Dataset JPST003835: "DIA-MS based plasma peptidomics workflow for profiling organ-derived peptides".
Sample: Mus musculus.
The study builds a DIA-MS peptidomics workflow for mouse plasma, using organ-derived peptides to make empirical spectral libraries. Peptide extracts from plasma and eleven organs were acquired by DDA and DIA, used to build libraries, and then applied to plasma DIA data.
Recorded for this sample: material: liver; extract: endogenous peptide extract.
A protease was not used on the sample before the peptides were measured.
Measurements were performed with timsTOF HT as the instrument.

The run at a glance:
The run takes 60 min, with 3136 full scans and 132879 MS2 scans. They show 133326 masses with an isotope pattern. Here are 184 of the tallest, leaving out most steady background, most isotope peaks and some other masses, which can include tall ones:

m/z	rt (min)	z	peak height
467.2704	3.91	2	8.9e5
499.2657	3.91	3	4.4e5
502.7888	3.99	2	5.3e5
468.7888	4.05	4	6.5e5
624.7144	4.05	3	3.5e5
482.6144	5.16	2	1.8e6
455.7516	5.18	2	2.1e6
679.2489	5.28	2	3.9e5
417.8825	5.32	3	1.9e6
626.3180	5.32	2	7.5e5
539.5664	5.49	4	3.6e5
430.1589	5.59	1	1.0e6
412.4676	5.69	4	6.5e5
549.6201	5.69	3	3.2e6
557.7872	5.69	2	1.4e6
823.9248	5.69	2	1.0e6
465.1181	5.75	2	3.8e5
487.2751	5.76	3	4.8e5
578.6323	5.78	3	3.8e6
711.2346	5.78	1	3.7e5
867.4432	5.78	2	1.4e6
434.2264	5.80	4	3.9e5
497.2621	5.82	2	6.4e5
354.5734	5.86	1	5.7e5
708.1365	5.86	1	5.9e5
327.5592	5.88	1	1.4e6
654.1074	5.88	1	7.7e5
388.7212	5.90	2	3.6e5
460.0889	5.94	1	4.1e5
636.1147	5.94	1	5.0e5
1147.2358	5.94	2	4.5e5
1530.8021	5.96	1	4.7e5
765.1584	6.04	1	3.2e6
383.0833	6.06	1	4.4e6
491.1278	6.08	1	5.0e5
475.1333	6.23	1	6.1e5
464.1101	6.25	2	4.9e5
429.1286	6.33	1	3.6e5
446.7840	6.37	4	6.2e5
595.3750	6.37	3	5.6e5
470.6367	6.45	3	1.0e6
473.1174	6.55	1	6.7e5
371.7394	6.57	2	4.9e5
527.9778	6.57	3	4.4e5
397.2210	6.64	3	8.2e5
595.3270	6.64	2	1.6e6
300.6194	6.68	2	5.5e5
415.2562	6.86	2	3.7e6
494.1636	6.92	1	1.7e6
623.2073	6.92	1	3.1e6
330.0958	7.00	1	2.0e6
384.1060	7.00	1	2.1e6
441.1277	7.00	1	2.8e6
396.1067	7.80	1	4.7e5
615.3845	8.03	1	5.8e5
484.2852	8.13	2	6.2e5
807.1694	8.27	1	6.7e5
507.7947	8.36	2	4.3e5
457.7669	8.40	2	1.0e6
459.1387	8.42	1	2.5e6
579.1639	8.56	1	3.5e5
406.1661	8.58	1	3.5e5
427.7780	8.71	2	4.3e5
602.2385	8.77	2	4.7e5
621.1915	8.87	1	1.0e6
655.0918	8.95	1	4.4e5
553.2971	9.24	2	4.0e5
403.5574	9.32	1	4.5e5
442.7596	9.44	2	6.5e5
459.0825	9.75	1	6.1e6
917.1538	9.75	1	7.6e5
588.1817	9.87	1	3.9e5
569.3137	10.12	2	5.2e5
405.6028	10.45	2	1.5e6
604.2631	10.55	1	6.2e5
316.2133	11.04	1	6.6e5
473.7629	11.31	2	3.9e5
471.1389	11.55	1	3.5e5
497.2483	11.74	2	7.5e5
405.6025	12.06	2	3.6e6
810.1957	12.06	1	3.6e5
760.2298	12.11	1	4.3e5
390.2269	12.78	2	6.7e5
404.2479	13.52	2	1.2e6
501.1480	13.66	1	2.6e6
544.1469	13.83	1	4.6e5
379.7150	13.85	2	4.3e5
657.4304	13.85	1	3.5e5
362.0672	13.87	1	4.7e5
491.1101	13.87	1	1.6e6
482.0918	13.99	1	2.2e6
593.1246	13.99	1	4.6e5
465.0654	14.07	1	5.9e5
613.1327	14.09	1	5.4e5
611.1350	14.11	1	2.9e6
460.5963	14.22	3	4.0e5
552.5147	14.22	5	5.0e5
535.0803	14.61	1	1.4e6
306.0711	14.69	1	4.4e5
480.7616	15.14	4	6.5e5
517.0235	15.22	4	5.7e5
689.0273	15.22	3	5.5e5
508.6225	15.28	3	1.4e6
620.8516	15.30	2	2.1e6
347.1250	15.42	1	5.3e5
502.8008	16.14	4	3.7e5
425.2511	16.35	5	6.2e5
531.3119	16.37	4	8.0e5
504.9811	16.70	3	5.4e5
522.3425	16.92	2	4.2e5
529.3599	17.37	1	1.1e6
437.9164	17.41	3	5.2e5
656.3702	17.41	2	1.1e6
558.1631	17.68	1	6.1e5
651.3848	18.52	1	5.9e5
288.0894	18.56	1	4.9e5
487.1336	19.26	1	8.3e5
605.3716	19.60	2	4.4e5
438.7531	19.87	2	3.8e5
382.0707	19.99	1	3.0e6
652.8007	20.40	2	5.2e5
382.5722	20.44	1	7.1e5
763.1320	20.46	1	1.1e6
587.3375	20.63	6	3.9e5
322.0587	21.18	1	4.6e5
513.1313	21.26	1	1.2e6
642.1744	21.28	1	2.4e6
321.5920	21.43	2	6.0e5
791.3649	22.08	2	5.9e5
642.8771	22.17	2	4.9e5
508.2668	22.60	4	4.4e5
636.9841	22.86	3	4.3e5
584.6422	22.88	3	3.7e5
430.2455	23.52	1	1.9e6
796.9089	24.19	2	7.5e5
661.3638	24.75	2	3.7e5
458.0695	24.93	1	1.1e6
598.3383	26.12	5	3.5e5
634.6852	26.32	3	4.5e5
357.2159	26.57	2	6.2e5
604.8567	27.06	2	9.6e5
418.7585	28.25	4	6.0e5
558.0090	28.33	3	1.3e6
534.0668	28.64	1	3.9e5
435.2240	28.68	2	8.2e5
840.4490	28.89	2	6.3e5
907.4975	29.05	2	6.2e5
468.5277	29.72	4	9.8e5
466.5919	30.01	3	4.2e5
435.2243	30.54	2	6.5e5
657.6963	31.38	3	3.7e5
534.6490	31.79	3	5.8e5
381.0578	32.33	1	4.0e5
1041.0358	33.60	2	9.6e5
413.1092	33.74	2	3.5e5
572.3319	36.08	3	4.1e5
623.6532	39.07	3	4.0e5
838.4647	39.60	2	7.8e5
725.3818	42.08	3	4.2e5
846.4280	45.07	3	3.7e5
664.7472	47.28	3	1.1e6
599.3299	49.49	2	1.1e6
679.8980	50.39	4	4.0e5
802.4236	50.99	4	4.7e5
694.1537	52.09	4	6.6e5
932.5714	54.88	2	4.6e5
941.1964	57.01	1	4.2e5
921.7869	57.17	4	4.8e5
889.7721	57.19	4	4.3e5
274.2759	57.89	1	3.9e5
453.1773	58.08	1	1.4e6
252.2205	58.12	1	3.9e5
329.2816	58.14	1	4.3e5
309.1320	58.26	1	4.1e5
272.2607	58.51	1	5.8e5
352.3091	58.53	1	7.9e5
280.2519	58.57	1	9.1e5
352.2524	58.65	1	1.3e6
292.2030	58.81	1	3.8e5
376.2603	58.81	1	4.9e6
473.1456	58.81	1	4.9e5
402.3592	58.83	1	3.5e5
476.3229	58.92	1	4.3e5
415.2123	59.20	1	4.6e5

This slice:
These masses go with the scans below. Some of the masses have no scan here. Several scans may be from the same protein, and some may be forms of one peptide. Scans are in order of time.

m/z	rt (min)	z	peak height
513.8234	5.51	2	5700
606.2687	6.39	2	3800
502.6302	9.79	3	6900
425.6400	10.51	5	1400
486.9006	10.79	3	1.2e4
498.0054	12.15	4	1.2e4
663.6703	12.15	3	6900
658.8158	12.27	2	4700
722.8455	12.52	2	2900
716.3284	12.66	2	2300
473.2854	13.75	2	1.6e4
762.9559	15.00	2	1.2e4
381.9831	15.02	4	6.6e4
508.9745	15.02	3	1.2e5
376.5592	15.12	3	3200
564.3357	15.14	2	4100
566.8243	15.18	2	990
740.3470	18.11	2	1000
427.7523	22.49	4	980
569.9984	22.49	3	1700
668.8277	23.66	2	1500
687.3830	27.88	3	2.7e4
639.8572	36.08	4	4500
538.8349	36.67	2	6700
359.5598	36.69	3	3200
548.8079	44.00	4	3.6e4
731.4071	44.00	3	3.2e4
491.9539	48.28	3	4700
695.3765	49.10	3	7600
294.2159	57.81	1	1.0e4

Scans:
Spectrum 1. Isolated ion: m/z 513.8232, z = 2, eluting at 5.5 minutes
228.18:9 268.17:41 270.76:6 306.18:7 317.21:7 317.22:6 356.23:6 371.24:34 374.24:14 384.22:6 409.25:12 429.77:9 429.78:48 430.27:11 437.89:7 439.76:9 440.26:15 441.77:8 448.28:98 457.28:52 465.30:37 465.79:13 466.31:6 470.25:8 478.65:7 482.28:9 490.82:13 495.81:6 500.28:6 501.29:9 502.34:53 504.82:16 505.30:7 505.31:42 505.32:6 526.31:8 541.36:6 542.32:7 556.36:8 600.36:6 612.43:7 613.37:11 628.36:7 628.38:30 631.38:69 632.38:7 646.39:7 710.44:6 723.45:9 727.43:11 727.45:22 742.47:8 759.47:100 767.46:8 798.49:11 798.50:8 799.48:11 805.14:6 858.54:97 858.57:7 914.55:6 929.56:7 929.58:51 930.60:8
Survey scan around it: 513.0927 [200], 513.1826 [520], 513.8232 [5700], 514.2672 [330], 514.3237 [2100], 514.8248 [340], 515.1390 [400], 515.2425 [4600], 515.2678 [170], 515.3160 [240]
Ion assignments: [(317.22, "y_3+"), (374.24, "y_4+"), (502.34, "y_5+"), (631.38, "y_6+"), (759.47, "y_7+"), (858.54, "y_8+"), (429.78, "y_8++"), (929.58, "y_9+"), (465.30, "y_9++"), (268.17, "b_3+"), (767.46, "b_8+"), (384.22, "b_8++"), (448.28, "b_9++"), (356.23, "y_4-H2O+"), (613.37, "y_6-H2O+"), (371.24, "y_7-H2O++"), (439.76, "b_9-NH3++"), (504.82, "precursor-H2O++"), (505.31, "precursor-NH3++")]
Best hit: PAVKEKGGKL - 0.99
Protein: Acyl-CoA desaturase 1 (Scd1, P13516) (or a close relative)

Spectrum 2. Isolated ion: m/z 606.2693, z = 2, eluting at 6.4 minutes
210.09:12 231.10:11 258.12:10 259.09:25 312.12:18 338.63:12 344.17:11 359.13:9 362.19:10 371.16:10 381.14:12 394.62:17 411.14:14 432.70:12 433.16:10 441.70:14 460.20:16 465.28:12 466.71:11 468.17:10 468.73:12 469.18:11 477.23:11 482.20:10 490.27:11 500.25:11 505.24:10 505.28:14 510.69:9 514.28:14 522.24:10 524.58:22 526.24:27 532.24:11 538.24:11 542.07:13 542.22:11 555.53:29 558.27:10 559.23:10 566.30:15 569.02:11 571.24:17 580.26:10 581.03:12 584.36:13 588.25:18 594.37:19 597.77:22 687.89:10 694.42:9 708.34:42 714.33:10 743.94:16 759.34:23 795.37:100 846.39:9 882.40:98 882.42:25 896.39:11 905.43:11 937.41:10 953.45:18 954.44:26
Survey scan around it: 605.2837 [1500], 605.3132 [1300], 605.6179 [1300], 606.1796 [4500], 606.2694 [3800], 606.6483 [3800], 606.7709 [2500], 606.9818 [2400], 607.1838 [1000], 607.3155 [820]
Ion assignments: [(708.34, "y_6+"), (795.37, "y_7+"), (882.40, "y_8+"), (441.70, "y_8++"), (953.45, "y_9+"), (477.23, "y_9++"), (259.09, "b_2+"), (466.71, "b_9++"), (432.70, "y_8-H2O++"), (312.12, "b_3-H2O+"), (231.10, "a_2+")]
Best hit: EEASSTGRNFN - 0.99
Protein: Major urinary protein 11 (Mup11, P04938) (or a close relative)

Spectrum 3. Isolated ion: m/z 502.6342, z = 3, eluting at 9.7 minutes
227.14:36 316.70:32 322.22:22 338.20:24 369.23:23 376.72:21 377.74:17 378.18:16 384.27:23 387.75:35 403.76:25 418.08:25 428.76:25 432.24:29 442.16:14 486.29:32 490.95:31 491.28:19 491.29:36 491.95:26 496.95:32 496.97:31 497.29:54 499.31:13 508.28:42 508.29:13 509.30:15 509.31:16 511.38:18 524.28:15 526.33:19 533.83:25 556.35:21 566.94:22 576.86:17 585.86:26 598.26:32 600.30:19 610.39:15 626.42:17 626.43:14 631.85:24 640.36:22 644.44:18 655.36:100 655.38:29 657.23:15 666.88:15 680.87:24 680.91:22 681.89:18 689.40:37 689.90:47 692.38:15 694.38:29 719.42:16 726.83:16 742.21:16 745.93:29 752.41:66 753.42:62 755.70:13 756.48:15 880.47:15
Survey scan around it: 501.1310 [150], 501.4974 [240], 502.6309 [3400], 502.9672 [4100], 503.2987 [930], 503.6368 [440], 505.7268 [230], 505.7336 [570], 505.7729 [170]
Ion assignments: [(508.29, "y_4+"), (655.36, "y_5+"), (752.41, "y_6+"), (880.47, "y_7+"), (689.40, "y_11++"), (384.27, "b_3+"), (626.42, "b_5+"), (377.74, "b_6++"), (556.35, "b_9++"), (378.18, "y_3-NH3+"), (680.87, "y_11-NH3++"), (369.23, "b_6-NH3++"), (491.29, "b_8-NH3++"), (496.95, "precursor-NH3+++"), (497.29, "precursor-NH3+++ iso1"), (689.90, "y_11++ iso1")]
Best hit: KVRKNQPFLGYR - 0.90
Protein: Long-chain fatty acid transport protein 5 (Slc27a5, Q4LDG0)

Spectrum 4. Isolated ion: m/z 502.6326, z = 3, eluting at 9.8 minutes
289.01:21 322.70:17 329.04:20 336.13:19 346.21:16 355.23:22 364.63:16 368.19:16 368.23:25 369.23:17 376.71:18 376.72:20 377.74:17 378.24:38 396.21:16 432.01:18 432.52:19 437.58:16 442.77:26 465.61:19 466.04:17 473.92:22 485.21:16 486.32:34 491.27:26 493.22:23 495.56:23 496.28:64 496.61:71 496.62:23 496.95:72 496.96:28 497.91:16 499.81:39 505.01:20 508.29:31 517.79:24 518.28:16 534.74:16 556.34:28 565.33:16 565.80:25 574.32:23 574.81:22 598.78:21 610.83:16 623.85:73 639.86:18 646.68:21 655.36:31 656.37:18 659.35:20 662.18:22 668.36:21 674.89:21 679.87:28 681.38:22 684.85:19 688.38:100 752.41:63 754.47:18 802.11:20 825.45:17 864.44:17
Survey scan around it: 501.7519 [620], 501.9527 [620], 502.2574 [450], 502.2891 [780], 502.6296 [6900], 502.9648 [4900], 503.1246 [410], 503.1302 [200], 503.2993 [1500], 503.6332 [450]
Same precursor as scan 3 and at about the same time. Recurring here: that scan's b_6++, b_9++, y_4+, y_5+ and y_6+.
Ion assignments: [(508.29, "y_4+"), (655.36, "y_5+"), (752.41, "y_6+"), (376.71, "y_6++"), (639.86, "y_10++"), (754.47, "b_6+"), (377.74, "b_6++"), (499.81, "b_8++"), (556.34, "b_9++"), (491.27, "y_4-NH3+"), (368.19, "y_6-NH3++"), (369.23, "b_6-NH3++"), (496.62, "precursor-H2O+++"), (496.95, "precursor-NH3+++")]
Best hit: KVRKNQPFLGYR - 0.90
Protein: Long-chain fatty acid transport protein 5 (Slc27a5, Q4LDG0)

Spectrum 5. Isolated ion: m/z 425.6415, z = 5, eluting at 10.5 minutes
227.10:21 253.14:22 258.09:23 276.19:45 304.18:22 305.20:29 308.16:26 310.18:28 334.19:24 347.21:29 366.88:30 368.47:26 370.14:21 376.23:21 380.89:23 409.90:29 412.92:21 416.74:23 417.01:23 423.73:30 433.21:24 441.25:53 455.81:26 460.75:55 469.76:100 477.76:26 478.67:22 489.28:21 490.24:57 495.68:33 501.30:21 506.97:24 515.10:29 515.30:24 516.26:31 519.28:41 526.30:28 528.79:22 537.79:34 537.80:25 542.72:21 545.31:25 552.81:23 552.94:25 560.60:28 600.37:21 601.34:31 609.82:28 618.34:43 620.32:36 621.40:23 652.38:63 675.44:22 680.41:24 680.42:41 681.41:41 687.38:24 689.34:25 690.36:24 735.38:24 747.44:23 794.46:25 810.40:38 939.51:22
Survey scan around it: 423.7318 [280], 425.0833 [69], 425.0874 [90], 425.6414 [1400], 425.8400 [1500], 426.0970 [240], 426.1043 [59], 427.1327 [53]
Ion assignments: [(310.18, "y_2+"), (680.41, "y_5+"), (794.46, "y_6+"), (441.25, "y_7++"), (469.76, "y_8++"), (526.30, "y_9++"), (304.18, "b_2+"), (433.21, "b_3+"), (490.24, "b_4+"), (618.34, "b_5+"), (460.75, "y_8-H2O++"), (477.76, "b_8-H2O++"), (528.79, "b_9-NH3++"), (276.19, "a_2+")]
Best hit: RFEGKKPETLGSNTRLYK - 0.99
Protein: UDP-glucuronosyltransferase (Ugt2b34, Q8K154)

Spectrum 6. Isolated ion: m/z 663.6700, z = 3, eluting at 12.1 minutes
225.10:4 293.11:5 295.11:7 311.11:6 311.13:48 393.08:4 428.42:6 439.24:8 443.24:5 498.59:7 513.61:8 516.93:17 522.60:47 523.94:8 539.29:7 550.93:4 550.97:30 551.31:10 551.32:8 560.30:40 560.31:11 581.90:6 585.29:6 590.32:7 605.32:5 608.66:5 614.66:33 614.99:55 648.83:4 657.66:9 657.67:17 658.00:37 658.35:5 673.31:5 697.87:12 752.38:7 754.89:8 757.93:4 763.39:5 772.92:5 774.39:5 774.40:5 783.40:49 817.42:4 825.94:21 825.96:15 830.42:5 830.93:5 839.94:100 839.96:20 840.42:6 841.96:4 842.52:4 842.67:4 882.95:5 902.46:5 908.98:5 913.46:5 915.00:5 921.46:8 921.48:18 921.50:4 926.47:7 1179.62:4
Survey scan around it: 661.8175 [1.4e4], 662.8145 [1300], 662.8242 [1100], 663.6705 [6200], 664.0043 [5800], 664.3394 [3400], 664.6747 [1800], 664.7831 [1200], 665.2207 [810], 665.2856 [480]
Ion assignments: [(311.13, "y_2+"), (882.95, "y_16++"), (926.47, "y_17++"), (225.10, "b_2+"), (1179.62, "b_10+"), (590.32, "b_10++"), (697.87, "b_13++"), (754.89, "b_14++"), (783.40, "b_15++"), (839.94, "b_16++"), (921.48, "b_17++"), (293.11, "y_2-H2O+"), (774.40, "b_15-H2O++"), (830.93, "b_16-H2O++"), (657.67, "precursor-H2O+++"), (658.00, "precursor-NH3+++")]
Best hit: HSKTRAFITHGGTNGIYE - 0.90
Protein: UDP-glucuronosyltransferase (Ugt2b34, Q8K154)

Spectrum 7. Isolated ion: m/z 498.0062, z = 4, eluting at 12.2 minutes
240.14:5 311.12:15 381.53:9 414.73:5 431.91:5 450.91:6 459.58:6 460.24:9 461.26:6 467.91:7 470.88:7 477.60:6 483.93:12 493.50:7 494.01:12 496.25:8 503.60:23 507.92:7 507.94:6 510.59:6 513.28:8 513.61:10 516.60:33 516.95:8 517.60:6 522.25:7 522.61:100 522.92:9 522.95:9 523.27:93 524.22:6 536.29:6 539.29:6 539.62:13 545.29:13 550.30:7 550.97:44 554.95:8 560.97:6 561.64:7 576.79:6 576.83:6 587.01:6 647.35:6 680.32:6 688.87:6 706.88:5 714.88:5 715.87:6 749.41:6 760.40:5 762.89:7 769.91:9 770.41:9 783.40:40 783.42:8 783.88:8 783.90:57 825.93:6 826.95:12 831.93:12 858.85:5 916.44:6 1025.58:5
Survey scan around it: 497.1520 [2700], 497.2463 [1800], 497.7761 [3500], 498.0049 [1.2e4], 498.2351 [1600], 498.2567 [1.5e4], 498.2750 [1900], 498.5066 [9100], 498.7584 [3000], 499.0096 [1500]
Ion assignments: [(311.12, "y_2+"), (414.73, "b_7++"), (647.35, "b_12++"), (503.60, "b_14+++"), (783.40, "b_15++"), (522.61, "b_15+++"), (513.28, "b_9-NH3++"), (688.87, "b_13-H2O++"), (493.50, "precursor-H2O++++"), (783.90, "b_15++ iso1")]
Best hit: HSKTRAFITHGGTNGIYE - 0.90
Protein: UDP-glucuronosyltransferase (Ugt2b34, Q8K154)

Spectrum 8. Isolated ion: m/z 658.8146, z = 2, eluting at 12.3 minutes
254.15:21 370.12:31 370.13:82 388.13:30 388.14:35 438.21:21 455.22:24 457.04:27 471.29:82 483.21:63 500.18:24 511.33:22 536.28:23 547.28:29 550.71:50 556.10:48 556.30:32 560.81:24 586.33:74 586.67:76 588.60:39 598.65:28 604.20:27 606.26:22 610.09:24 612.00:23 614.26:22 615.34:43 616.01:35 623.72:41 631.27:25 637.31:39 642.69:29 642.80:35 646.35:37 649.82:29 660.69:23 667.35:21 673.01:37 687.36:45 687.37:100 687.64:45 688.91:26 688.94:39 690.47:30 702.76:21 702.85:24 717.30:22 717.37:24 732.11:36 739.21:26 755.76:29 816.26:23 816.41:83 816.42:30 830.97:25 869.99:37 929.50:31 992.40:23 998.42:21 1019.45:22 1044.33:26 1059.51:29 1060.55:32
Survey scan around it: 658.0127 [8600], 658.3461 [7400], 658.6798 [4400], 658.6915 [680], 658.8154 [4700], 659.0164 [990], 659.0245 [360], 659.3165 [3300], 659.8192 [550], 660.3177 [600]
Ion assignments: [(471.29, "y_5+"), (687.36, "y_7+"), (816.41, "y_8+"), (929.50, "y_9+"), (388.14, "b_3+"), (717.30, "b_6+"), (370.13, "b_3-H2O+"), (483.21, "b_4-H2O+")]
Best hit: EEELESEPGVAK - 0.90
Protein: Mitochondrial transcription rescue factor 1 (Mtres1, Q9CQF4)

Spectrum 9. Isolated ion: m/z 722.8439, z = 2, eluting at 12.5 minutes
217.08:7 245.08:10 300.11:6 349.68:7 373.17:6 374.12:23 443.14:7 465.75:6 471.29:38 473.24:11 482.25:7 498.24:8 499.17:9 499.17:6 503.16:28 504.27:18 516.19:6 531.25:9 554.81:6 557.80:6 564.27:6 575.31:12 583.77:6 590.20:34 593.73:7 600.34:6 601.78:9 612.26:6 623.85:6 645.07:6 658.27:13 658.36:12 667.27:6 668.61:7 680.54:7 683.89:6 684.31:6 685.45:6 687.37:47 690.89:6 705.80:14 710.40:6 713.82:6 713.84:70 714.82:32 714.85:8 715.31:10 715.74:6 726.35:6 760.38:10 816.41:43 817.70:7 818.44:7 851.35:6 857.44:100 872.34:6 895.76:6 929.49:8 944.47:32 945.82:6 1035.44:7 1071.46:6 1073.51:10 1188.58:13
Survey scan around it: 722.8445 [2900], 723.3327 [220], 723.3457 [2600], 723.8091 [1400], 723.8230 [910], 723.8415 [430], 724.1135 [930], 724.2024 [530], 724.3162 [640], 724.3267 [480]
Compared with scan 8, the neutral mass is about 128.06 Da heavier. Recurring here: scan 8's y_5+, y_7+, y_8+ and y_9+. Moved by the same mass: that scan's b_3+ to 516.19 (b_4+ here).
Ion assignments: [(471.29, "y_5+"), (600.34, "y_6+"), (687.37, "y_7+"), (816.41, "y_8+"), (929.49, "y_9+"), (516.19, "b_4+"), (499.17, "b_4-NH3+"), (612.26, "b_5-NH3+"), (713.84, "precursor-H2O++")]
Best hit: QEEELESEPGVAK - 0.99
Protein: Mitochondrial transcription rescue factor 1 (Mtres1, Q9CQF4)
Probably co-isolated: DEEESPGQAKDEL [z=2] - b_2+ 245.08, b_3+ 374.12, b_4+ 503.16, y_4+ 504.27, y_5+ 575.31, b_5+ 590.20, y_7+ 760.38, y_8+ 857.44, y_9+ 944.47, b_10+ 1071.46, y_10+ 1073.51

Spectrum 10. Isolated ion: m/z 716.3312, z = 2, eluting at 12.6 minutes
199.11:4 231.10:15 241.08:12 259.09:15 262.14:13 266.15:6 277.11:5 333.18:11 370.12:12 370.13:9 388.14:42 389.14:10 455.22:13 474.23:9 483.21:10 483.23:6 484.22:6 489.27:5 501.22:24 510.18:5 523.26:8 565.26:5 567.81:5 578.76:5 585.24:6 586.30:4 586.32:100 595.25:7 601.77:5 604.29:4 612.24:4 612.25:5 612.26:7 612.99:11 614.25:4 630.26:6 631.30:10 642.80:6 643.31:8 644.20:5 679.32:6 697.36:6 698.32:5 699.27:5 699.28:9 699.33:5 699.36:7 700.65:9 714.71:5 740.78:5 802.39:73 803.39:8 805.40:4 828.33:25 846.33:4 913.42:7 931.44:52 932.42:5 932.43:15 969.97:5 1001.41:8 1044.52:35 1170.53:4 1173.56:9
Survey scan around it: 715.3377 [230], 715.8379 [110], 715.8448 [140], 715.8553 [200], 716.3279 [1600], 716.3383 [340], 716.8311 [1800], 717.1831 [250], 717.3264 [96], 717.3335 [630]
Against scan 8, this peptide measures about 115.03 Da heavier. The peaks in common include scan 8's b_3+. Shifted by that mass: that scan's y_5+ to 586.32 (y_6+ here), y_7+ to 802.39 (y_8+ here), y_8+ to 931.44 (y_9+ here), y_9+ to 1044.52 (y_10+ here).
Ion assignments: [(262.14, "y_2+"), (333.18, "y_3+"), (489.27, "y_5+"), (586.32, "y_6+"), (802.39, "y_8+"), (931.44, "y_9+"), (1044.52, "y_10+"), (1173.56, "y_11+"), (259.09, "b_2+"), (388.14, "b_3+"), (501.22, "b_4+"), (630.26, "b_5+"), (846.33, "b_7+"), (1170.53, "b_11+"), (697.36, "y_7-H2O+"), (913.42, "y_9-H2O+"), (578.76, "y_11-NH3++"), (642.80, "y_12-H2O++"), (241.08, "b_2-H2O+"), (370.12, "b_3-H2O+"), (483.21, "b_4-H2O+"), (612.25, "b_5-H2O+"), (699.28, "b_6-H2O+"), (828.33, "b_7-H2O+"), (643.31, "y_12-H2O++ iso1")]
Best hit: EEELESEPGVAKD - 0.99
Protein: Mitochondrial transcription rescue factor 1 (Mtres1, Q9CQF4)

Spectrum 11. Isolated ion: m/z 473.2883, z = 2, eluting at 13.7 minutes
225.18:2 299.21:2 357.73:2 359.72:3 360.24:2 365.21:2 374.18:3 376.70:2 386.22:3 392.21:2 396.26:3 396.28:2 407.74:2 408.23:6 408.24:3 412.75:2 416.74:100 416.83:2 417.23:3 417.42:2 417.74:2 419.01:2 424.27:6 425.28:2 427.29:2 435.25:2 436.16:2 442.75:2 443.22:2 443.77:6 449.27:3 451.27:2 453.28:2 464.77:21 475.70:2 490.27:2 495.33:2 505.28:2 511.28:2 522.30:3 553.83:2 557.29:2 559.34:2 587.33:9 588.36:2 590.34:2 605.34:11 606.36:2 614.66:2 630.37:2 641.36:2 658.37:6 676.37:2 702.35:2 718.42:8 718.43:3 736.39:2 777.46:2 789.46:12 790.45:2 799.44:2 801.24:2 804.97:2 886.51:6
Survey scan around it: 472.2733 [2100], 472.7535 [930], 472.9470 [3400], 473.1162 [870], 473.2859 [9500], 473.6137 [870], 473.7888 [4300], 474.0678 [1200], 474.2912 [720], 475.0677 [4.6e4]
Ion assignments: [(522.30, "y_4+"), (718.42, "y_6+"), (359.72, "y_6++"), (789.46, "y_7+"), (424.27, "b_4+"), (587.33, "b_5+"), (658.37, "b_6+"), (407.74, "b_7++"), (505.28, "y_4-NH3+"), (559.34, "a_5+"), (630.37, "a_6+"), (464.77, "precursor-NH3++")]
Best hit: RAPVYARI - 0.99
Protein: Sulfotransferase (Q9R1S5)

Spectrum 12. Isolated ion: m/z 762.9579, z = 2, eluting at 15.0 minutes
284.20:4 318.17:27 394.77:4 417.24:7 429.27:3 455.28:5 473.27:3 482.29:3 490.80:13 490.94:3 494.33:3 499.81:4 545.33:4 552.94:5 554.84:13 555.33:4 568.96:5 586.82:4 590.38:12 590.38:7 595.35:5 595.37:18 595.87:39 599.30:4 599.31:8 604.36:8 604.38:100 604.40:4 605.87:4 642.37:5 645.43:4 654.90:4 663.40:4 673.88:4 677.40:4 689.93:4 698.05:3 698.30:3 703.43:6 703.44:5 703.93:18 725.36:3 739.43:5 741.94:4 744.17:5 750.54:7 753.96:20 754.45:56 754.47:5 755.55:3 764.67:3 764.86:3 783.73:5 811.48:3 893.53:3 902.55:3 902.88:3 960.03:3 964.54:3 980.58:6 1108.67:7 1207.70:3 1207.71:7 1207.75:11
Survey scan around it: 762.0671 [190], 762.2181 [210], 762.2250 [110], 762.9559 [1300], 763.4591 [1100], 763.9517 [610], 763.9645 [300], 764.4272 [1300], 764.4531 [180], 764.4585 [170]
Ion assignments: [(318.17, "y_3+"), (417.24, "y_4+"), (545.33, "y_5+"), (663.40, "b_5+"), (980.58, "b_8+"), (490.80, "b_8++"), (1108.67, "b_9+"), (554.84, "b_9++"), (1207.75, "b_10+"), (604.38, "b_10++"), (703.43, "b_12++"), (555.33, "y_10-H2O++"), (482.29, "b_8-NH3++"), (595.37, "b_10-H2O++"), (753.96, "precursor-H2O++"), (754.45, "precursor-NH3++")]
Best hit: QLRKHFGIKVPTT - 0.90
Protein: Mitochondrial dicarboxylate carrier (Slc25a10, Q9QZD8)

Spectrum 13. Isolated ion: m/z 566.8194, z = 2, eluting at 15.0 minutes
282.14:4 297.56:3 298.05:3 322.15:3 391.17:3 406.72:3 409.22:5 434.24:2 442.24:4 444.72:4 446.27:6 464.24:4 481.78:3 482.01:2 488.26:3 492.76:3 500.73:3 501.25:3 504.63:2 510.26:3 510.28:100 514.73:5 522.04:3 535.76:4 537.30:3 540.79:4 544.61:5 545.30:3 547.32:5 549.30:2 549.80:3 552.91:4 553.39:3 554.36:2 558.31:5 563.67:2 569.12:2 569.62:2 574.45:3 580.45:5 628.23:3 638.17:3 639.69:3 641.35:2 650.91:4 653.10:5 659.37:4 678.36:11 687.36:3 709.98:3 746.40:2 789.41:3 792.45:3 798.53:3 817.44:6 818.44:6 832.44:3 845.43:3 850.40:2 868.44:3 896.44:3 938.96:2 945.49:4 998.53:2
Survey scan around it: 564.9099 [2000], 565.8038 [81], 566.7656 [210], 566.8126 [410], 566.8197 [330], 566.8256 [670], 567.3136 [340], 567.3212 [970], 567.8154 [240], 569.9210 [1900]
Ion assignments: [(446.27, "y_4+"), (547.32, "y_5+"), (678.36, "y_6+"), (687.36, "b_6+"), (845.43, "b_8+"), (817.44, "y_7-NH3+"), (409.22, "y_7-NH3++"), (945.49, "y_8-NH3+"), (282.14, "b_3-NH3+"), (659.37, "a_6+"), (818.44, "y_7-NH3+ iso1")]
Best hit: GLQRMTSARL - 0.90
Protein: Serine hydrolase-like protein (Serhl, Q9EPB5)

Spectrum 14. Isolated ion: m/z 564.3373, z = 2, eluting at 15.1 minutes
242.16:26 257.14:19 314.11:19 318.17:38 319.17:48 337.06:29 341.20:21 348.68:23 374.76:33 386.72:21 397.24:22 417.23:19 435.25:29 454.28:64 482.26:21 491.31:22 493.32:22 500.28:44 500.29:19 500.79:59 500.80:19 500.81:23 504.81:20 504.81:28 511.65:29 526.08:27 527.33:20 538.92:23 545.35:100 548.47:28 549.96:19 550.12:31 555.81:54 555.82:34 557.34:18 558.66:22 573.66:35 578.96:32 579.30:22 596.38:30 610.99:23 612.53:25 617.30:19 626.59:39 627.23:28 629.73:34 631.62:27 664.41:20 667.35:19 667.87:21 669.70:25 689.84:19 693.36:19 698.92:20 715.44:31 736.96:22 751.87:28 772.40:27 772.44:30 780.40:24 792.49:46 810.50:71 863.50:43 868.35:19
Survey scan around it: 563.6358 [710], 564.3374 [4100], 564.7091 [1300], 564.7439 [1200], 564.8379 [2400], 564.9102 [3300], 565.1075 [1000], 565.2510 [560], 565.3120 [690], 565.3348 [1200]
Compared with scan 12, this peptide measures about 397.24 Da lighter. The peaks in common include scan 12's y_3+ and y_4+. Shifted by that mass, divided by the ion's charge: that scan's b_10+ to 810.50 (b_7+ here), b_12++ to 504.81 (b_9++ here).
Ion assignments: [(318.17, "y_3+"), (417.23, "y_4+"), (715.44, "y_7+"), (500.28, "y_9++"), (810.50, "b_7+"), (454.28, "b_8++"), (504.81, "b_9++"), (792.49, "b_7-H2O+"), (397.24, "b_7-NH3++"), (555.82, "precursor-NH3++")]
Best hit: KHFGIKVPTT - 0.90
Protein: Mitochondrial dicarboxylate carrier (Slc25a10, Q9QZD8)

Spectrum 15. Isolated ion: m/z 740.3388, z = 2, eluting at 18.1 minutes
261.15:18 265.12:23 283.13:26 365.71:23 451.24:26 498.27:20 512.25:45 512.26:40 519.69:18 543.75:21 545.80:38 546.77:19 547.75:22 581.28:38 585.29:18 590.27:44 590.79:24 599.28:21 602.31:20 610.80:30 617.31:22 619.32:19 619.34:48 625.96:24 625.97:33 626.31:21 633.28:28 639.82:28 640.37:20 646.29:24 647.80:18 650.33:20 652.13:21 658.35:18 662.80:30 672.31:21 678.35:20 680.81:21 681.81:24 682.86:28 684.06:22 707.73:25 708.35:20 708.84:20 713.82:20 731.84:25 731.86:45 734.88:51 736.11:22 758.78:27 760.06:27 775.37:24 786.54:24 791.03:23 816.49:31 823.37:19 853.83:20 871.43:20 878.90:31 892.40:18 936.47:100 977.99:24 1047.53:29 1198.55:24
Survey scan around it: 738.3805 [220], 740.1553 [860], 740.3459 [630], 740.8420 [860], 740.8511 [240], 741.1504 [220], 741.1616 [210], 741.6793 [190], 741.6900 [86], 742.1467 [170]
Ion assignments: [(283.13, "y_2+"), (823.37, "b_7+"), (936.47, "b_8+"), (512.25, "b_9++"), (599.28, "b_11++"), (680.81, "b_12++"), (265.12, "y_2-H2O+"), (546.77, "b_10-H2O++"), (590.27, "b_11-H2O++"), (672.31, "b_12-NH3++"), (708.35, "precursor-CH4SO++"), (731.84, "precursor-NH3++"), (708.84, "precursor-CH4SO++ iso1")]
Best hit: PAHM[Oxidation]LQEISSSYT - 0.90
Protein: Acyl-CoA desaturase 1 (Scd1, P13516)

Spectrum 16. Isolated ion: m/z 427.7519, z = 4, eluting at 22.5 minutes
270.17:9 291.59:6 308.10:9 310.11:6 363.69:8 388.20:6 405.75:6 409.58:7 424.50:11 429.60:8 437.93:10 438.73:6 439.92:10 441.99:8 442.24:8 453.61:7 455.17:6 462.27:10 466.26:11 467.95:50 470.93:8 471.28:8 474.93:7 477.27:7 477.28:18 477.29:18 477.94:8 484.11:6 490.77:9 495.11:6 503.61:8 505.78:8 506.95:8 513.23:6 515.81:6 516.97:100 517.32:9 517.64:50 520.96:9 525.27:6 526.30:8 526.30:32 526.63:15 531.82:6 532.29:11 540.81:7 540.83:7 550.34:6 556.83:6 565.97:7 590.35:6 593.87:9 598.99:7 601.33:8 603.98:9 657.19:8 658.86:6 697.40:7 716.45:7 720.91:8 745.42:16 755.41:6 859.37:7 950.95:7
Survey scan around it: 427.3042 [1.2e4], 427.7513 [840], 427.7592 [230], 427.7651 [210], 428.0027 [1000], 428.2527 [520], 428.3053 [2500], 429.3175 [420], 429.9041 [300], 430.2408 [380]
Ion assignments: [(716.45, "y_6+"), (532.29, "b_10++"), (658.86, "b_12++"), (477.27, "b_13+++"), (526.30, "b_14+++"), (388.20, "b_7-NH3++"), (438.73, "b_8-NH3++"), (601.33, "b_11-H2O++")]
Best hit: RAHVRGDTVARPLFL - 0.90
Protein: Lysosomal alpha-glucosidase (Gaa, P70699)

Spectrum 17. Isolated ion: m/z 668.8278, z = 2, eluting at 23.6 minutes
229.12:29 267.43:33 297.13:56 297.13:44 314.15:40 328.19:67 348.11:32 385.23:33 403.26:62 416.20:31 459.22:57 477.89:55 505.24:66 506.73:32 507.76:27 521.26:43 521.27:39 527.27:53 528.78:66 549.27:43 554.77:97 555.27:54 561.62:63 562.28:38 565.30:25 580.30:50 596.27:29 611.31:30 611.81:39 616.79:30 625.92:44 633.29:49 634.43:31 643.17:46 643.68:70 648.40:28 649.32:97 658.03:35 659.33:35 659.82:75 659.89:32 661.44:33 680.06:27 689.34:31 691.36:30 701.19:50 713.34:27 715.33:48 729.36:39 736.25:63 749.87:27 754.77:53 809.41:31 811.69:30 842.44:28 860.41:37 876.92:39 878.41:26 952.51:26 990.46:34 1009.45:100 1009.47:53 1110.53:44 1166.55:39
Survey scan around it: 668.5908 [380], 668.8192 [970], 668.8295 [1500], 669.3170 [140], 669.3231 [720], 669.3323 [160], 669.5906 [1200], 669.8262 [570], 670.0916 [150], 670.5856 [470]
Ion assignments: [(297.13, "y_2+"), (562.28, "y_4+"), (649.32, "y_5+"), (878.41, "y_7+"), (1009.47, "y_8+"), (505.24, "y_8++"), (554.77, "y_9++"), (611.31, "y_10++"), (229.12, "b_2+"), (328.19, "b_3+"), (459.22, "b_4+"), (860.41, "y_7-H2O+"), (659.82, "precursor-H2O++"), (611.81, "y_10++ iso1")]
Best hit: DIVMTQSHKFM - 0.99
Protein: Immunoglobulin kappa chain variable 6-17 (Igkv6-17, P01633)

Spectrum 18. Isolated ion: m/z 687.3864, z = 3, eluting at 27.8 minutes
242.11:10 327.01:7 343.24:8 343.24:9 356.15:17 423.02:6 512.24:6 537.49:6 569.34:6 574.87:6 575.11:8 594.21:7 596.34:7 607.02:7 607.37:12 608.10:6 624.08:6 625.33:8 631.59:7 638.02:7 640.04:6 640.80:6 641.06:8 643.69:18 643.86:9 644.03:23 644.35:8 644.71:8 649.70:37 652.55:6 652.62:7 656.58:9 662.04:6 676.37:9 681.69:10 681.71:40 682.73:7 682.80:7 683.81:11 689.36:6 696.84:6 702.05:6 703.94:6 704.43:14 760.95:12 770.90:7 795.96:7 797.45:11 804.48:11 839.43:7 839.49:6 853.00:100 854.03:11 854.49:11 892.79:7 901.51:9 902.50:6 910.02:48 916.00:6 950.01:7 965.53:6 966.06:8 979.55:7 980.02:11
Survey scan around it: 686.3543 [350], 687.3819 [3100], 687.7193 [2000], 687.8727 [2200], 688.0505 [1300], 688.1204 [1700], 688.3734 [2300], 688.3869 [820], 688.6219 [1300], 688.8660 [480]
Ion assignments: [(343.24, "y_3+"), (703.94, "y_12++"), (760.95, "y_13++"), (804.48, "y_14++"), (853.00, "y_15++"), (910.02, "y_16++"), (649.70, "y_17+++"), (242.11, "b_2+"), (356.15, "b_3+"), (640.80, "b_11++"), (795.96, "y_14-NH3++"), (901.51, "y_16-NH3++"), (965.53, "y_17-NH3++"), (681.71, "precursor-NH3+++")]
Best hit: [Acetyl]-AQNPSNMEPLRKPLVPVK - 0.90
Protein: Sulfotransferase (Q9R1S5)

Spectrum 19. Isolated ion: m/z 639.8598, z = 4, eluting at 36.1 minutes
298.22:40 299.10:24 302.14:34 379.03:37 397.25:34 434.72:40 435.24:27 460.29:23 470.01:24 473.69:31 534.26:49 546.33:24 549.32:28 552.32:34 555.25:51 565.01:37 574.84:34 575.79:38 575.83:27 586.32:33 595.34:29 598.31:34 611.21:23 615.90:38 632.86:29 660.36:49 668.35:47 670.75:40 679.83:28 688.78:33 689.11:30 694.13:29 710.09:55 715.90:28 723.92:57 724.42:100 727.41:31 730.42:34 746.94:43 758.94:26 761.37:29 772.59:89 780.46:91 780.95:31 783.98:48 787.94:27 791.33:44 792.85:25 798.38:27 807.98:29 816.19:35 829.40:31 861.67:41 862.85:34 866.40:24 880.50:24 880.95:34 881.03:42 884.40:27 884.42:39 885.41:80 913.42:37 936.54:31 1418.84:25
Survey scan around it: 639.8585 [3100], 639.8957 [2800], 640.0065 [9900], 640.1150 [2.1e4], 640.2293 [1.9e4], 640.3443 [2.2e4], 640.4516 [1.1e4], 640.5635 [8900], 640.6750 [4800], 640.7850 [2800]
Ion assignments: [(460.29, "y_4+"), (574.84, "y_10++"), (723.92, "y_13++"), (780.46, "y_14++"), (880.50, "y_16++"), (555.25, "b_5+"), (668.35, "b_6+"), (884.42, "b_8+"), (936.54, "y_17-NH3++"), (866.40, "b_8-H2O+"), (724.42, "y_13++ iso1")]
Best hit: RDAPDIESILALNPRVQAHATLR - 0.90
Protein: Dihydropyrimidine dehydrogenase [NADP(+)] (Dpyd, Q8CHR6)

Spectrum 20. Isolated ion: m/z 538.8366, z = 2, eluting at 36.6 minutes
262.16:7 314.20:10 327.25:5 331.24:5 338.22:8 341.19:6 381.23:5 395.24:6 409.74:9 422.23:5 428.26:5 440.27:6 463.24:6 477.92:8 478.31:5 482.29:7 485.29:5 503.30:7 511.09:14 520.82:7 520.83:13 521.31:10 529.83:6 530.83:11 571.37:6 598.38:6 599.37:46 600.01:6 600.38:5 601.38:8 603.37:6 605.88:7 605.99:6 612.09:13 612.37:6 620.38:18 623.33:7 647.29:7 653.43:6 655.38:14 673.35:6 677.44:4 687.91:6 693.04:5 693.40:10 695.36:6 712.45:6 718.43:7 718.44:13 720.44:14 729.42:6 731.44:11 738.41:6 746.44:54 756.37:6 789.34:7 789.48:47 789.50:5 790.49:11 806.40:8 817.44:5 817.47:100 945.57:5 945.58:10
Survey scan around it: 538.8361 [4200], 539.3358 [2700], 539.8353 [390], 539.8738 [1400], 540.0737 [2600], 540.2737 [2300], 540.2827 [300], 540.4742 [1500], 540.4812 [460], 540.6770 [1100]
Ion assignments: [(331.24, "y_3+"), (478.31, "y_4+"), (599.37, "b_5+"), (746.44, "b_6+"), (817.47, "b_7+"), (945.57, "b_8+"), (314.20, "y_3-NH3+"), (338.22, "b_3-NH3+"), (729.42, "b_6-NH3+"), (327.25, "a_3+"), (571.37, "a_5+"), (718.44, "a_6+"), (789.48, "a_7+"), (529.83, "precursor-H2O++"), (463.24, "int PFFA")]
Best hit: VRVPFFAKL - 0.95
Protein: Dihydropyrimidine dehydrogenase [NADP(+)] (Dpyd, Q8CHR6)

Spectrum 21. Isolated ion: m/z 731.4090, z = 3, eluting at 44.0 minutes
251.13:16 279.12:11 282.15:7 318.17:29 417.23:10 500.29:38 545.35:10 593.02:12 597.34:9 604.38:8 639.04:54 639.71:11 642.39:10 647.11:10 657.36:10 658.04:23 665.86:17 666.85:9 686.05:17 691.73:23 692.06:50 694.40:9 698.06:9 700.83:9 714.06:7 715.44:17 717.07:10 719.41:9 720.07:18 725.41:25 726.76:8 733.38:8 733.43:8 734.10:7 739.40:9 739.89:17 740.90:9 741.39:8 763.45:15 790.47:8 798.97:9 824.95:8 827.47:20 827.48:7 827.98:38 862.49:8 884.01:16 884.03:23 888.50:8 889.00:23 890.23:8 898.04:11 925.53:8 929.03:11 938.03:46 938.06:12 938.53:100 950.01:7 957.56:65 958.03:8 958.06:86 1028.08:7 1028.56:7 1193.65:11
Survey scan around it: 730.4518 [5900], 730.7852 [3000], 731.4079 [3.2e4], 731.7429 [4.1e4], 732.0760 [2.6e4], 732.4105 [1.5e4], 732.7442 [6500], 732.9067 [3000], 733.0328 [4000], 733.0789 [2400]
Compared with scan 12, the neutral mass is about 667.30 Da heavier. Recurring here: that scan's y_3+ and y_4+. Shifted by that mass, divided by the ion's charge: scan 12's b_9++ to 888.50 (b_14++ here), b_10++ to 938.03 (b_15++ here).
Ion assignments: [(318.17, "y_3+"), (417.23, "y_4+"), (715.44, "y_7+"), (862.49, "y_8+"), (500.29, "y_9++"), (642.39, "y_11++"), (827.47, "y_14++"), (884.01, "y_15++"), (957.56, "y_16++"), (279.12, "b_2+"), (1193.65, "b_9+"), (597.34, "b_9++"), (665.86, "b_10++"), (739.40, "b_11++"), (888.50, "b_14++"), (938.03, "b_15++"), (929.03, "b_15-H2O++"), (1028.08, "b_17-H2O++"), (1028.56, "b_17-NH3++"), (251.13, "a_2+"), (725.41, "precursor-H2O+++"), (938.53, "b_15++ iso1"), (958.06, "y_16++ iso1")]
Best hit: FMFLEQLRKHFGIKVPTT - 0.99
Protein: Mitochondrial dicarboxylate carrier (Slc25a10, Q9QZD8)

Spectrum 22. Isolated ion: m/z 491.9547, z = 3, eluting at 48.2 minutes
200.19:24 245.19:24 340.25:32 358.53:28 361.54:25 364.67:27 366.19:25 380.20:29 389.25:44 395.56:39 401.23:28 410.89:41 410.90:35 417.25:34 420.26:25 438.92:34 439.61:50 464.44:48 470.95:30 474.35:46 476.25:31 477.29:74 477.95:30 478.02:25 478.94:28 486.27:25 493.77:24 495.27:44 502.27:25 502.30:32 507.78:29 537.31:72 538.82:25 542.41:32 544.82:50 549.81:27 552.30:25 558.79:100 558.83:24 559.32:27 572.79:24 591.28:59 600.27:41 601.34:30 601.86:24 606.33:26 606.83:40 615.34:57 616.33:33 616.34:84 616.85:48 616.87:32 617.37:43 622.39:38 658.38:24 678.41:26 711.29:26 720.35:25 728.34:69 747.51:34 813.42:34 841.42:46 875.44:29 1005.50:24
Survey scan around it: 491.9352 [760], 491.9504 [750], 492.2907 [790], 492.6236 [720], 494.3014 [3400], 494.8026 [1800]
Ion assignments: [(245.19, "y_2+"), (616.85, "y_10++"), (476.25, "b_4+"), (591.28, "b_5+"), (728.34, "b_6+"), (364.67, "b_6++"), (841.42, "b_7+"), (558.79, "b_9++"), (615.34, "b_10++"), (606.33, "b_10-H2O++"), (606.83, "b_10-NH3++"), (813.42, "a_7+"), (486.27, "precursor-NH3+++"), (389.25, "int LFK")]
Best hit: [Acetyl]-AKAYDHLFKLLL - 0.99
Protein: Ras-related protein Rab-13 (Rab13, Q9DD03)

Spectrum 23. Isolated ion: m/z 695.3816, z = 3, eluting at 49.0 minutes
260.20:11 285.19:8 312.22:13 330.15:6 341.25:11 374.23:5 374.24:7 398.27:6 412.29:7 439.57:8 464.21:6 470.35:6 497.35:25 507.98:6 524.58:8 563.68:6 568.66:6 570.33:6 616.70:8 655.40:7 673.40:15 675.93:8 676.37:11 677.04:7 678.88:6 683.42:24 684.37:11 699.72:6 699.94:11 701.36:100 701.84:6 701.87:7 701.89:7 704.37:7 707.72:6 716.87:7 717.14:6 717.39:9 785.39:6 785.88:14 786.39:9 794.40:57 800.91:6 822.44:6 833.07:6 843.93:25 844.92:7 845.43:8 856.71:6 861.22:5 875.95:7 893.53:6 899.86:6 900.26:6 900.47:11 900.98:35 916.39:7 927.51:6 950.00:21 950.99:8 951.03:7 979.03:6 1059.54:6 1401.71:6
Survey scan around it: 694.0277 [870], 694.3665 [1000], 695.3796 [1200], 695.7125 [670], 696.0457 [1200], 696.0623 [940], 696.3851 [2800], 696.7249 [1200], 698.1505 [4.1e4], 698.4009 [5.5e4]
Ion assignments: [(260.20, "y_2+"), (374.24, "y_3+"), (673.40, "y_5+"), (1401.71, "y_11+"), (701.36, "y_11++"), (794.40, "y_12++"), (843.93, "y_13++"), (900.47, "y_14++"), (950.00, "y_15++"), (676.37, "y_16+++"), (285.19, "b_3+"), (398.27, "b_4+"), (497.35, "b_5+"), (683.42, "b_6+"), (785.39, "y_12-H2O++"), (785.88, "y_12-NH3++"), (341.25, "int KVL")]
Best hit: GKVLVWPMEFSHWLNLK - 0.98
Protein: UDP-glucuronosyltransferase (Ugt2b34, Q8K154)

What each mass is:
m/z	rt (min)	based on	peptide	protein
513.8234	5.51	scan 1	PAVKEKGGKL	Scd1 (or a close relative)
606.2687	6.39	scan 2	EEASSTGRNFN	Mup11 (or a close relative)
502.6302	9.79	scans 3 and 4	KVRKNQPFLGYR	Slc27a5
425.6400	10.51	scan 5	RFEGKKPETLGSNTRLYK	Ugt2b34
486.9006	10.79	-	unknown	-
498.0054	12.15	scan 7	HSKTRAFITHGGTNGIYE	Ugt2b34
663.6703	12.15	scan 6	HSKTRAFITHGGTNGIYE	Ugt2b34
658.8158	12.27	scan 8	EEELESEPGVAK	Mtres1
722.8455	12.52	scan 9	QEEELESEPGVAK	Mtres1
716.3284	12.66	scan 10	EEELESEPGVAKD	Mtres1
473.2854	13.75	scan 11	RAPVYARI	Sulfotransferase (Q9R1S5)
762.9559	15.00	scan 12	QLRKHFGIKVPTT	Slc25a10
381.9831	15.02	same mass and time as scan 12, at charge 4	QLRKHFGIKVPTT	Slc25a10
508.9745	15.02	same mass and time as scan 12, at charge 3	QLRKHFGIKVPTT	Slc25a10
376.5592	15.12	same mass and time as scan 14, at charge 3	KHFGIKVPTT	Slc25a10
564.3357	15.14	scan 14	KHFGIKVPTT	Slc25a10
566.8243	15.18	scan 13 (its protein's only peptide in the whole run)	GLQRMTSARL	Serhl (rests on one peptide)
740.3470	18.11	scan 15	PAHM[Oxidation]LQEISSSYT	Scd1
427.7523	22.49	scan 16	RAHVRGDTVARPLFL	Gaa
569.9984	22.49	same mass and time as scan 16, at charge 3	RAHVRGDTVARPLFL	Gaa
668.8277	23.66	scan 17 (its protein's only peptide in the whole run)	DIVMTQSHKFM	Igkv6-17 (rests on one peptide)
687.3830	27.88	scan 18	[Acetyl]-AQNPSNMEPLRKPLVPVK	Sulfotransferase (Q9R1S5)
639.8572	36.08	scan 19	RDAPDIESILALNPRVQAHATLR	Dpyd
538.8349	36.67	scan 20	VRVPFFAKL	Dpyd
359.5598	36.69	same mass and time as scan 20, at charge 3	VRVPFFAKL	Dpyd
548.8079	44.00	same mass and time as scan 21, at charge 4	FMFLEQLRKHFGIKVPTT	Slc25a10
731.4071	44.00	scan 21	FMFLEQLRKHFGIKVPTT	Slc25a10
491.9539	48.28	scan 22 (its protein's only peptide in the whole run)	[Acetyl]-AKAYDHLFKLLL	Rab13 (rests on one peptide)
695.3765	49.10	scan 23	GKVLVWPMEFSHWLNLK	Ugt2b34
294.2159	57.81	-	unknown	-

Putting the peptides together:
- Scans 1 and 15: 2 peptides of Acyl-CoA desaturase 1 (Scd1, P13516). These scans cover residues 2-14 and 187-196 of its 355 residues. 1 of the peptides could also come from a close relative.
- Scans 5, 6, 7 and 23: 3 peptides of UDP-glucuronosyltransferase (Ugt2b34, Q8K154). These scans cover residues 26-42, 341-358 and 368-385 of its 532 residues.
- Scans 8, 9 and 10: 3 peptides of Mitochondrial transcription rescue factor 1 (Mtres1, Q9CQF4). These scans cover residues 118-131 of its 240 residues.
- Scans 11 and 18: 2 peptides of Sulfotransferase (Q9R1S5). These scans cover residues 2-19 and 75-82 of its 298 residues.
- Scans 12, 14 and 21: 3 peptides of Mitochondrial dicarboxylate carrier (Slc25a10, Q9QZD8). These scans cover residues 270-287 of its 287 residues.
- Scans 19 and 20: 2 peptides of Dihydropyrimidine dehydrogenase [NADP(+)] (Dpyd, Q8CHR6). These scans cover residues 7-29 and 702-710 of its 1025 residues.